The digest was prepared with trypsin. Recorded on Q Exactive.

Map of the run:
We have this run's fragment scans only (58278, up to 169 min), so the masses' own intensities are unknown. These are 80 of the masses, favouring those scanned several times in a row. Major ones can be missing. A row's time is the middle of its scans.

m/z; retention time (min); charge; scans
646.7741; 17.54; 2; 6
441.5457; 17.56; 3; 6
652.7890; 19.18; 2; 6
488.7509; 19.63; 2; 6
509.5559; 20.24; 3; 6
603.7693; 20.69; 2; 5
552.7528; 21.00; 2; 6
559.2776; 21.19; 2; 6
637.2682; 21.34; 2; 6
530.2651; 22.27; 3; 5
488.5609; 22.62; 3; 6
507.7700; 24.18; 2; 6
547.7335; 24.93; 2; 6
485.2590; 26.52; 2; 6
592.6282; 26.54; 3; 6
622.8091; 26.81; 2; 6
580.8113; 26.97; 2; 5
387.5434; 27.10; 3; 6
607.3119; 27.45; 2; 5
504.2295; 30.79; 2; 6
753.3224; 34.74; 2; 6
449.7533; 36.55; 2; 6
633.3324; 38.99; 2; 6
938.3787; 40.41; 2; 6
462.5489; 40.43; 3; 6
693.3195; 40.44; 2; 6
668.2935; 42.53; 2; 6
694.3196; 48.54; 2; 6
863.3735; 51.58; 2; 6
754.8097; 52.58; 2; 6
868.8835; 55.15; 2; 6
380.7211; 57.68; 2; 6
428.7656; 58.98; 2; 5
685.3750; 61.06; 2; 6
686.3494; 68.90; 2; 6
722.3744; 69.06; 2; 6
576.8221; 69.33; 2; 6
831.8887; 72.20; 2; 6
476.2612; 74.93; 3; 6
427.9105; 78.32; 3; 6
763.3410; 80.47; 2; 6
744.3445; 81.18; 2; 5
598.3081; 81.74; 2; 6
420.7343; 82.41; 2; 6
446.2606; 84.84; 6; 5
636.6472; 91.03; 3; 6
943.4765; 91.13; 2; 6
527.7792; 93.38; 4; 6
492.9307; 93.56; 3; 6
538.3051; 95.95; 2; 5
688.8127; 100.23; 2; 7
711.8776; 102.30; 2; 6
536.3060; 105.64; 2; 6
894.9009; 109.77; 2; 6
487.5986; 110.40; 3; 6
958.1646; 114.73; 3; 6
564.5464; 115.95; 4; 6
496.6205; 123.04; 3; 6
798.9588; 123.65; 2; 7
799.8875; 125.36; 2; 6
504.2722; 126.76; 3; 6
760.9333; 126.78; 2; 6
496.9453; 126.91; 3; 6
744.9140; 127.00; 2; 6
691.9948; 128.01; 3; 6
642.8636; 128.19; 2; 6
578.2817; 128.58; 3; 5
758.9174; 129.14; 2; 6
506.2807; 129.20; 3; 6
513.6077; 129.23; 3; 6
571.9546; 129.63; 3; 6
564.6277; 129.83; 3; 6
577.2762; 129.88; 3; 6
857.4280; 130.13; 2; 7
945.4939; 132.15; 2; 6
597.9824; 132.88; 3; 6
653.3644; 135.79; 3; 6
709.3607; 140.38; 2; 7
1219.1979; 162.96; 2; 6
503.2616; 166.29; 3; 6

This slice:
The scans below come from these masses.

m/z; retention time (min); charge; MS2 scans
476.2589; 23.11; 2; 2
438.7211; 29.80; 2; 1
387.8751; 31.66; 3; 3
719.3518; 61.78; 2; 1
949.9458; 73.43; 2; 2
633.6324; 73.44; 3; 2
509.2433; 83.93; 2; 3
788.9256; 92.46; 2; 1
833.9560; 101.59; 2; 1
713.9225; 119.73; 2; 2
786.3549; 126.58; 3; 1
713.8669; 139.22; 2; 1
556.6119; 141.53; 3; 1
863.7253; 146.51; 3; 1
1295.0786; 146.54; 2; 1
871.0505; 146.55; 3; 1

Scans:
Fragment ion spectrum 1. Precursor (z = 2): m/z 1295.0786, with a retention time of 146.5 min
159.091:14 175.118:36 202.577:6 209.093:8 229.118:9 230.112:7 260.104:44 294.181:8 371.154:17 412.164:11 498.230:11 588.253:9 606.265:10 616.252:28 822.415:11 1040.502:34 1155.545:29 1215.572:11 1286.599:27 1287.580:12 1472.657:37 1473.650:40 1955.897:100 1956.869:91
Candidate sequences:
1. MQTSWPASDIWMDFAQQYIDR | 90%
Peak annotations:
immonium W	159.09
y(1)	175.12
internal DI	229.12
internal QT	230.11
b(2)	260.10
internal PASD	371.15
b(5)-H2O	616.25
y(6)	822.42
y(8)	1040.50
y(9)	1155.55
y(10)	1286.60
y(11)	1472.66
y(11) iso1	1473.65
y(16)	1955.90

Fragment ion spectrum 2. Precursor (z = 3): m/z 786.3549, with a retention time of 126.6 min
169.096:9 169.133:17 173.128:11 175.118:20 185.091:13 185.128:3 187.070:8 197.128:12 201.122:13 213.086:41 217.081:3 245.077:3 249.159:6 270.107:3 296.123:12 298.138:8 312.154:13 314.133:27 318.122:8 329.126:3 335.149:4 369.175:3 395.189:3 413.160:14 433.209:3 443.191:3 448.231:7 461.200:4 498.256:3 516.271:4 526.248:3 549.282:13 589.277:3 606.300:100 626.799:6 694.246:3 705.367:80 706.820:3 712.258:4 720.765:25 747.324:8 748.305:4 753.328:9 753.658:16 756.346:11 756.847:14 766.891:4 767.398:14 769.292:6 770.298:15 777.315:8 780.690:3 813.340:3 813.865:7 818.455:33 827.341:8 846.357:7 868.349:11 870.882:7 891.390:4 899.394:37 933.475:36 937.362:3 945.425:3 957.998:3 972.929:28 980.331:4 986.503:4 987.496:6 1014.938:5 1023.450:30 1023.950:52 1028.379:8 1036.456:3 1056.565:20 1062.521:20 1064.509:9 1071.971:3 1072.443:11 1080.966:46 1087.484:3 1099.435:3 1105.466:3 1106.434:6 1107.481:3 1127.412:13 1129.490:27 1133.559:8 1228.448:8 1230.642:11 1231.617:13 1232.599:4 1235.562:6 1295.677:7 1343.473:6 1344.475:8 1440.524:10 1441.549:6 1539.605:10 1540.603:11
Candidate sequences: no peptide assigned

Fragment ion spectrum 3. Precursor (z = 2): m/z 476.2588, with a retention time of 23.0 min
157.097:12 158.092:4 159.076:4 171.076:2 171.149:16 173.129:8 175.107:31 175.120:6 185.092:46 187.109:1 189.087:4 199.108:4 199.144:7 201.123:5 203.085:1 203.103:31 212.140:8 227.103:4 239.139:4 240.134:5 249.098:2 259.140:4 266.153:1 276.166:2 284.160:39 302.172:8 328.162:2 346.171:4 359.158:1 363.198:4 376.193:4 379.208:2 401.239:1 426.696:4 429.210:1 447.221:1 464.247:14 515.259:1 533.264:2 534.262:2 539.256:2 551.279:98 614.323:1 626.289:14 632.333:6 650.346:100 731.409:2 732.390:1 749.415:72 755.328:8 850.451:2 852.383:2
Candidate sequences:
1. TTVVSTSTR | 99%
Peak annotations:
y(1)-NH3	158.09
internal ST-H2O	171.08
internal VV-CO	171.15
internal TV-CO	173.13
a(2)	175.11
y(1)	175.12
b(2)-H2O	185.09
internal VS	187.11
internal ST	189.09
internal VV	199.14
internal TV	201.12
b(2)	203.10
y(2)-NH3	259.14
y(2)	276.17
b(3)-H2O	284.16
b(3)	302.17
y(3)-NH3	346.17
y(3)	363.20
b(4)	401.24
y(4)-NH3	447.22
y(4)	464.25
y(5)-H2O	533.26
y(5)	551.28
y(6)-H2O	632.33
y(6)	650.35
y(7)-H2O	731.41
y(7)-NH3	732.39
y(7)	749.42

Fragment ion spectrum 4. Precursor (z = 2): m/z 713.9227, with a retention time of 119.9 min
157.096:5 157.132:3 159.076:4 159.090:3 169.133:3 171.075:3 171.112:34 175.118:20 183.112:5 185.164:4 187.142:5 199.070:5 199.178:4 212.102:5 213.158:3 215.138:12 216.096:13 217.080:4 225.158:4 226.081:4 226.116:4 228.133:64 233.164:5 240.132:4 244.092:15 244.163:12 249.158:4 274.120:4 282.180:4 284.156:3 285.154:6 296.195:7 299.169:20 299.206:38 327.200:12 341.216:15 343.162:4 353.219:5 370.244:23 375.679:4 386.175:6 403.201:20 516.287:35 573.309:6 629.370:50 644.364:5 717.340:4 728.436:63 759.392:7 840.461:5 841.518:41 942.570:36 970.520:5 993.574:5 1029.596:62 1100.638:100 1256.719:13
Candidate sequences:
1. GLGVASTLVLLNNR | 99%
Peak annotations:
internal GV	157.10
internal AS	159.08
b(2)	171.11
y(1)	175.12
internal LV-CO	185.16
internal TL-CO	187.14
internal LV	213.16
internal TL	215.14
b(3)	228.13
a(4)	299.21
b(4)	327.20
internal LLN	341.22
y(3)-NH3	386.18
y(3)	403.20
y(4)	516.29
y(5)	629.37
y(6)	728.44
y(7)	841.52
y(8)	942.57
y(9)	1029.60
y(10)	1100.64
y(12)	1256.72

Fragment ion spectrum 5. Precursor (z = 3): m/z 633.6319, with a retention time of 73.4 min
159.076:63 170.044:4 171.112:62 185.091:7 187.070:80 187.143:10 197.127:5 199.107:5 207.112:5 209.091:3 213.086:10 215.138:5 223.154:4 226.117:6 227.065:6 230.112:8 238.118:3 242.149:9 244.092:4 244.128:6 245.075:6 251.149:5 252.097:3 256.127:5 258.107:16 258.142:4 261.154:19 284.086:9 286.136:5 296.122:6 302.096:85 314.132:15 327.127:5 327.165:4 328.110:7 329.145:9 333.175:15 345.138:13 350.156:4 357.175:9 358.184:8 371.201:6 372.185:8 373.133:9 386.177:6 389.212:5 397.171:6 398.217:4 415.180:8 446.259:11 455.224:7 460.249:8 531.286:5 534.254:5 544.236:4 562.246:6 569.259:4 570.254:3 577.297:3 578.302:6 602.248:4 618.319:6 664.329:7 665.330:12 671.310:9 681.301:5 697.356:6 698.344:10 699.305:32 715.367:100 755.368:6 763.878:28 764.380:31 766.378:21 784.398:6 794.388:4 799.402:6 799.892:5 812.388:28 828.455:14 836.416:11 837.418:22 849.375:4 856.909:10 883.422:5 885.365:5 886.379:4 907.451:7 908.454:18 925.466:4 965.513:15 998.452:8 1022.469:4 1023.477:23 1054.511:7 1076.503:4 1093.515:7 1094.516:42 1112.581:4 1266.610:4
Candidate sequences:
1. GEDAPTDTFHIPSAAQNK | 99%
Peak annotations:
a(2)	159.08
internal PT-CO	171.11
internal PS	185.09
b(2)	187.07
internal PT	199.11
internal HI-CO	223.15
internal ED-H2O	227.07
internal SAA	230.11
internal PSA-H2O	238.12
y(2)-NH3	244.13
internal ED	245.08
internal HI	251.15
internal PSA	256.13
y(2)	261.15
b(3)-H2O	284.09
internal PTD-H2O	296.12
b(3)	302.10
internal PTD	314.13
internal PSAA	327.17
a(4)	345.14
y(3)-H2O	371.20
y(3)-NH3	372.19
b(4)	373.13
internal TFH	386.18
y(3)	389.21
internal FHI	398.22
internal PTDT	415.18
internal PSAAQ	455.22
y(4)	460.25
y(5)	531.29
internal PTDTF	562.25
y(6)	618.32
y(7)-H2O	697.36
y(7)-NH3	698.34
internal PTDTFH	699.31
y(7)	715.37
y(14)-NH3^2	755.37
y(14)^2	763.88
y(14)^2 iso1	764.38
y(15)^2	799.40
y(8)	828.46
y(16)^2	856.91
y(9)	965.51
y(10)	1112.58

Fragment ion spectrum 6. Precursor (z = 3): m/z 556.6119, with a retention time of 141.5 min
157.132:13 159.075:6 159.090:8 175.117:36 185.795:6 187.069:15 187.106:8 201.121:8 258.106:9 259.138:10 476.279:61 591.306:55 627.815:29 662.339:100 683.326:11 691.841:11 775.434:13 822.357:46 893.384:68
Candidate sequences:
1. ADVQGSIEAIADSLTR, carrying a sodium ion in place of a proton (+21.982 Da) at an undetermined site | 90%
Peak annotations:
a(2)	159.08
y(1)	175.12
b(2)	187.07
internal SI	201.12
y(2)-NH3	259.14
y(4)	476.28
y(5)	591.31
y(12)^2	627.82
y(6)	662.34
y(13)-NH3^2	683.33
y(13)^2	691.84
y(7)	775.43
b(8)	822.36
b(9)	893.38

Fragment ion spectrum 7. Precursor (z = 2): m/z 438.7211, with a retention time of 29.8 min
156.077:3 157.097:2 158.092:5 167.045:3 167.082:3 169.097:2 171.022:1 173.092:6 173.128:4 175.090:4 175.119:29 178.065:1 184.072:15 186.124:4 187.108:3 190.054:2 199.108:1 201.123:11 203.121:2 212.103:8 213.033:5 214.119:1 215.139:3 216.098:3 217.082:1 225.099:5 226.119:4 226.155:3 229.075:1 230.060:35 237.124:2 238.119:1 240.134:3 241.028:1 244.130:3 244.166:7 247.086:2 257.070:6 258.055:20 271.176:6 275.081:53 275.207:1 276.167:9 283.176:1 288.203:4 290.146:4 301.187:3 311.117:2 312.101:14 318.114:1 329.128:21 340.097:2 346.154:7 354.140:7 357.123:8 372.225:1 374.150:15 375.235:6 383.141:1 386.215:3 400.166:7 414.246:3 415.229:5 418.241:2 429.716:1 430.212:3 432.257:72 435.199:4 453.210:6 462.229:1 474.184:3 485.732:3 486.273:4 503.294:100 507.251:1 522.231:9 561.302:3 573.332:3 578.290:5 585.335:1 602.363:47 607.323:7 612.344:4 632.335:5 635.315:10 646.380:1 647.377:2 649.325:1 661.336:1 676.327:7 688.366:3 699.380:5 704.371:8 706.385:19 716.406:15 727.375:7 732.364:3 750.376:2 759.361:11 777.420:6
Candidate sequences:
1. C[+57.0215]NVAGSIR | 99%
Peak annotations:
y(1)-NH3	158.09
internal SI-CO	173.13
y(1)	175.12
internal NV-CO	186.12
internal SI	201.12
internal NV	214.12
internal AGS	216.10
a(2)	247.09
b(2)-H2O	257.07
b(2)-NH3	258.06
y(2)-NH3	271.18
b(2)	275.08
y(2)	288.20
a(3)	346.15
b(3)-NH3	357.12
b(3)	374.15
y(3)	375.24
y(4)-H2O	414.25
y(4)-NH3	415.23
precursor-H2O^2	429.72
precursor-NH3^2	430.21
y(4)	432.26
y(5)	503.29
y(6)-NH3	585.34
y(6)	602.36
y(7)-NH3	699.38
y(7)	716.41

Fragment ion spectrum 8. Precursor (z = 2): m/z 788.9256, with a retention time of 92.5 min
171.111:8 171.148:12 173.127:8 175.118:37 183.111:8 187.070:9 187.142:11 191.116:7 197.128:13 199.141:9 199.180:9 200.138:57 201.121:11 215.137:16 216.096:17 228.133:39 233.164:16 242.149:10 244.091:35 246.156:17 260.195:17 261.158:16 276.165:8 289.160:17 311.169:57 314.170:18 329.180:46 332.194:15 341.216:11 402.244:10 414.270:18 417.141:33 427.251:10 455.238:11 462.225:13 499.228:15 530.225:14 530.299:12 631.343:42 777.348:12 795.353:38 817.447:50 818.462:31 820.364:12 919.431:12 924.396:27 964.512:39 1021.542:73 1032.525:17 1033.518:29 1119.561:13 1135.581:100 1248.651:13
Candidate sequences:
1. LTNINGFSVTQINR | 99%
Peak annotations:
internal VT-CO	173.13
y(1)	175.12
internal VT-H2O	183.11
a(2)	187.14
b(2)-H2O	197.13
internal NI-CO	200.14
internal VT	201.12
b(2)	215.14
internal TN	216.10
internal NI	228.13
internal QI	242.15
y(2)	289.16
b(3)-H2O	311.17
b(3)	329.18
y(3)	402.24
y(4)	530.30
y(5)	631.34
y(7)	817.45
y(8)	964.51
y(9)	1021.54
y(10)	1135.58
y(11)	1248.65

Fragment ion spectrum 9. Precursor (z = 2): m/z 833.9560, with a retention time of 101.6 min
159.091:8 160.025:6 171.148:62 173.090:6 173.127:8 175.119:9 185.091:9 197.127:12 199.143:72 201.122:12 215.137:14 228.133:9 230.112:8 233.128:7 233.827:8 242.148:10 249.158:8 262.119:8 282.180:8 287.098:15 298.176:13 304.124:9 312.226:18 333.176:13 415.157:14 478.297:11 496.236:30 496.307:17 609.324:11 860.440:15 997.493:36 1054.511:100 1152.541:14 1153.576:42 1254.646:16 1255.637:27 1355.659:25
Candidate sequences:
1. VVLTTVGPYQIYGEK | 99%
Peak annotations:
a(2)	171.15
internal TV-CO	173.13
internal LT-H2O	197.13
b(2)	199.14
internal TV	201.12
internal LT	215.14
internal QI	242.15
b(3)	312.23
y(3)	333.18
y(4)	496.24
b(5)-H2O	496.31
y(5)	609.32
y(8)	997.49
y(9)	1054.51
y(10)	1153.58
y(11)	1254.65
y(12)	1355.66

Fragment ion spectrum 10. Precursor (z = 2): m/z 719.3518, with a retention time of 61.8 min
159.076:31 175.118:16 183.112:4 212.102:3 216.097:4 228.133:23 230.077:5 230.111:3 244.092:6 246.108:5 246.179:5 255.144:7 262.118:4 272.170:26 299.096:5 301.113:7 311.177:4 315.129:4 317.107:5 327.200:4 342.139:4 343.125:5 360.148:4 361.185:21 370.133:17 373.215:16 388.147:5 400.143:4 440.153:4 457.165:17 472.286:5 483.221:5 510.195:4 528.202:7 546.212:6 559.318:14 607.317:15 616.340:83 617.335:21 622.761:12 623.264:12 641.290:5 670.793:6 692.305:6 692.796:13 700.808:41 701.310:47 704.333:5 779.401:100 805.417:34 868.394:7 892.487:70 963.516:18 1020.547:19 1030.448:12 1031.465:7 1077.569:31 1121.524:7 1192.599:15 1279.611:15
Candidate sequences:
1. SASDGGALYGSVTPR | 99%
Peak annotations:
b(2)	159.08
y(1)	175.12
internal DGG	230.08
b(3)	246.11
y(2)-NH3	255.14
y(2)	272.17
internal DGGA	301.11
internal SDGG	317.11
b(4)-H2O	343.13
y(3)	373.22
b(5)-H2O	400.14
b(6)-H2O	457.17
y(4)	472.29
b(7)-H2O	528.20
b(7)	546.21
y(5)	559.32
y(6)	616.34
b(8)-H2O	641.29
y(7)	779.40
y(8)	892.49
y(9)	963.52
y(10)	1020.55
y(11)	1077.57
y(12)	1192.60
y(13)	1279.61

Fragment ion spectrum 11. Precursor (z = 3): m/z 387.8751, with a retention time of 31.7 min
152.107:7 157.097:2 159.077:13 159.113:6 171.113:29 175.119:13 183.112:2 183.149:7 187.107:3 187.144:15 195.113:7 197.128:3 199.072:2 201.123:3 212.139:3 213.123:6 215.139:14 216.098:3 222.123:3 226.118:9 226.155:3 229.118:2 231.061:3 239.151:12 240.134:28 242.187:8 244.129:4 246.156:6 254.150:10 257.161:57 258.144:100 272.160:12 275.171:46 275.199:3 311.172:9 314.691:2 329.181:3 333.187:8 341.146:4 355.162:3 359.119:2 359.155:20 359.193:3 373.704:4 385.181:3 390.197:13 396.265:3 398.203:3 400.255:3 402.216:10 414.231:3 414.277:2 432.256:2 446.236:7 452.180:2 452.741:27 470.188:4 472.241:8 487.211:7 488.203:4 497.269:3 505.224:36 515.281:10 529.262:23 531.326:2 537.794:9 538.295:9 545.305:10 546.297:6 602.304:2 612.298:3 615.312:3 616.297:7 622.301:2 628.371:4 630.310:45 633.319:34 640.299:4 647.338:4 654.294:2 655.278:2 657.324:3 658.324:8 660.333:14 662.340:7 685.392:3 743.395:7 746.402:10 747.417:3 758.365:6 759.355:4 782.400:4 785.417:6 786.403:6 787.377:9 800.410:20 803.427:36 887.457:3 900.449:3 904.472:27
Candidate sequences:
1. SGLTGLKDDQK | 99%
Peak annotations:
internal TG	159.08
internal GL	171.11
internal LT-CO	187.14
internal LT-H2O	197.13
internal LT	215.14
internal DD	231.06
b(3)-H2O	240.13
internal LK	242.19
internal KD	244.13
internal GLT-H2O	254.15
y(2)-H2O	257.16
b(3)	258.14
internal GLT	272.16
y(2)	275.17
internal GLTG	329.18
internal DDQ	359.12
internal KDD	359.16
b(4)	359.19
y(6)^2	373.70
y(3)	390.20
b(5)-H2O	398.20
internal TGLK	400.26
y(7)^2	402.22
internal GLKD	414.23
y(8)^2	452.74
internal LKDD	472.24
y(4)-H2O	487.21
y(4)-NH3	488.20
y(4)	505.22
y(10)^2	537.79
y(10)^2 iso1	538.30
y(5)-H2O	615.31
y(5)-NH3	616.30
y(5)	633.32
y(6)	746.40
y(7)-H2O	785.42
y(7)-NH3	786.40
y(7)	803.43
y(8)	904.47

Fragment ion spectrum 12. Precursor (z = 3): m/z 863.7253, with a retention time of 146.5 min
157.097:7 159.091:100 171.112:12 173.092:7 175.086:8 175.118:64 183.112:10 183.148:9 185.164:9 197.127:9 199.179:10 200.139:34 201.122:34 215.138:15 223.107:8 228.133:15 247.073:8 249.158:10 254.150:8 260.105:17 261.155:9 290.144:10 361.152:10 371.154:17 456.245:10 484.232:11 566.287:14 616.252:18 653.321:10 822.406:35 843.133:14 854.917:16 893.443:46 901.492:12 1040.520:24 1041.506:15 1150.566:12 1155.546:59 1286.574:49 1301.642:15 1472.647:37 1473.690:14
Same neutral mass as scan 1, in a different charge state and at about the same time. The peaks in common include scan 1's b(2), y(1), y(6), y(8), y(9), y(10) and y(11).
Candidate sequences:
1. MQTSWPASDIWMDFAQQYIDR | 99%
Peak annotations:
immonium W	159.09
y(1)	175.12
internal MD	247.07
b(2)	260.11
y(2)	290.14
b(3)	361.15
internal PASD	371.15
y(4)	566.29
b(5)-H2O	616.25
y(6)	822.41
y(7)	893.44
y(8)	1040.52
y(9)	1155.55
y(10)	1286.57
y(11)	1472.65

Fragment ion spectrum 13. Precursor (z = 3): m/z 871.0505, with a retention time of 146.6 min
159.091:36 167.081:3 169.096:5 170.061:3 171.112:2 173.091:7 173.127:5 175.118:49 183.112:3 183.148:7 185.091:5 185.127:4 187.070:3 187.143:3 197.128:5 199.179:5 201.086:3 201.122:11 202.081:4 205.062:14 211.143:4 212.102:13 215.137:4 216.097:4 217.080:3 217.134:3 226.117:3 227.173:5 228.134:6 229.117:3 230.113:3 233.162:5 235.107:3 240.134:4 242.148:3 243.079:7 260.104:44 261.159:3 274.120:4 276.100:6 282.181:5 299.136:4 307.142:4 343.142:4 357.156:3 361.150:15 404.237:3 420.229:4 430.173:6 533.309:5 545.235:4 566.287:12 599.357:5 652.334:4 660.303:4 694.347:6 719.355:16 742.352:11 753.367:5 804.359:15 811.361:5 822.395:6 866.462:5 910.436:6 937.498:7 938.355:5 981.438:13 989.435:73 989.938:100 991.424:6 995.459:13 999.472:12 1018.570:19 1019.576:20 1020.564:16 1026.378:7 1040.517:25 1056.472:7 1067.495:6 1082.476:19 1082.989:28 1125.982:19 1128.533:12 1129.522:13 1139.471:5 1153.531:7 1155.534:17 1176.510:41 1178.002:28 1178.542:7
Compared with scan 12, the neutral mass is about 21.98 Da heavier. Recurring here: that scan's b(2), b(3), y(1), y(4), y(6), y(8) and y(9).
Candidate sequences:
1. MQTSWPASDIWMDFAQQYIDR and a sodium ion in place of a proton (+21.982 Da), position not fixed by the fragments | 90%
Peak annotations:
immonium W	159.09
y(1)	175.12
b(2)-NH3	243.08
b(2)	260.10
b(3)-H2O	343.14
b(3)	361.15
b(4)-H2O	430.17
y(4)	566.29
y(5)	694.35
y(6)	822.40
y(16)^2	989.44
y(16)^2 iso1	989.94
b(9)	1026.38
y(8)	1040.52
y(17)^2	1082.48
y(18)^2	1125.98
b(10)	1139.47
y(9)	1155.53
y(19)^2	1176.51

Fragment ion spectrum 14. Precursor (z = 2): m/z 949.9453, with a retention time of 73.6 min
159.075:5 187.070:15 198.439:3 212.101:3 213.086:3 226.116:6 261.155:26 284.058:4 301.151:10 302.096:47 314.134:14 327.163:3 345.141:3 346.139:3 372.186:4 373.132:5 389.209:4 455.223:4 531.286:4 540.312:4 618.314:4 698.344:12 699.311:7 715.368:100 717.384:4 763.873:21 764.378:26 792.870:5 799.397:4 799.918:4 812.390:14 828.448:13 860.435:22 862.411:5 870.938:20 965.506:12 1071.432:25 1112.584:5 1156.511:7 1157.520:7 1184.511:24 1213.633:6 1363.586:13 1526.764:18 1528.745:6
Same neutral mass as scan 5, in a different charge state and at about the same time. Shared peaks include scan 5's y(5), y(6), y(7), y(8), y(9), y(10), y(14)^2 and y(15)^2.
Candidate sequences:
1. GEDAPTDTFHIPSAAQNK | 99%
Peak annotations:
a(2)	159.08
b(2)	187.07
y(2)	261.16
b(3)	302.10
internal PTD	314.13
internal PSAA	327.16
a(4)	345.14
y(3)-NH3	372.19
b(4)	373.13
y(3)	389.21
internal PSAAQ	455.22
y(5)	531.29
y(6)	618.31
y(7)-NH3	698.34
y(7)	715.37
y(14)^2	763.87
y(14)^2 iso1	764.38
y(15)^2	799.40
y(8)	828.45
y(9)	965.51
b(10)	1071.43
y(10)	1112.58
b(11)	1184.51
y(11)	1213.63
y(14)	1526.76

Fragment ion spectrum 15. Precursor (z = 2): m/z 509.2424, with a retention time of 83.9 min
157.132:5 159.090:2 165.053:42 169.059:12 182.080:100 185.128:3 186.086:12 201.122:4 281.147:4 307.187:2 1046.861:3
Candidate sequences:
1. GQWHVEVY | 55%
Peak annotations:
immonium W	159.09
b(2)-NH3	169.06
y(1)	182.08
b(2)	186.09
y(2)	281.15

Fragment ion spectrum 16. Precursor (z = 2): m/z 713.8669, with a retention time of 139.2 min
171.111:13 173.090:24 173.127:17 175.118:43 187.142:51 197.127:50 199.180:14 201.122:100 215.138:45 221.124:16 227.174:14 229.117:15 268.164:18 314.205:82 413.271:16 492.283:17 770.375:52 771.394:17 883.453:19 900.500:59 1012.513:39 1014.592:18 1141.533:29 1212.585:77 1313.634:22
Candidate sequences:
1. ITAEELYDLFGR | 99%
Peak annotations:
internal TA	173.09
y(1)	175.12
a(2)	187.14
b(2)-H2O	197.13
internal DL-CO	201.12
b(2)	215.14
internal DL	229.12
b(3)-H2O	268.16
y(4)	492.28
y(6)	770.38
y(7)	883.45
y(8)	1012.51
y(9)	1141.53
y(10)	1212.59
y(11)	1313.63

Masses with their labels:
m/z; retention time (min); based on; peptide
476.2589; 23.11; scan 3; TTVVSTSTR
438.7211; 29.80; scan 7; C[+57.0215]NVAGSIR
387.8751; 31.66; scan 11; SGLTGLKDDQK
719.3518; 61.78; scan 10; SASDGGALYGSVTPR
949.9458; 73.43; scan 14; GEDAPTDTFHIPSAAQNK
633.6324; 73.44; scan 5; GEDAPTDTFHIPSAAQNK
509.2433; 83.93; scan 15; GQWHVEVY (uncertain)
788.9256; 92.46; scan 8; LTNINGFSVTQINR
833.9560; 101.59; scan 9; VVLTTVGPYQIYGEK
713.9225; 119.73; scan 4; GLGVASTLVLLNNR
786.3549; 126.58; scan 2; unknown
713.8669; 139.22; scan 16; ITAEELYDLFGR
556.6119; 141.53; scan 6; ADVQGSIEAIADSLTR and a sodium ion in place of a proton (+21.982 Da), position not fixed by the fragments
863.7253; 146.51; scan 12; MQTSWPASDIWMDFAQQYIDR
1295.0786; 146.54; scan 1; MQTSWPASDIWMDFAQQYIDR
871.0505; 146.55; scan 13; MQTSWPASDIWMDFAQQYIDR and a sodium ion in place of a proton (+21.982 Da), position not fixed by the fragments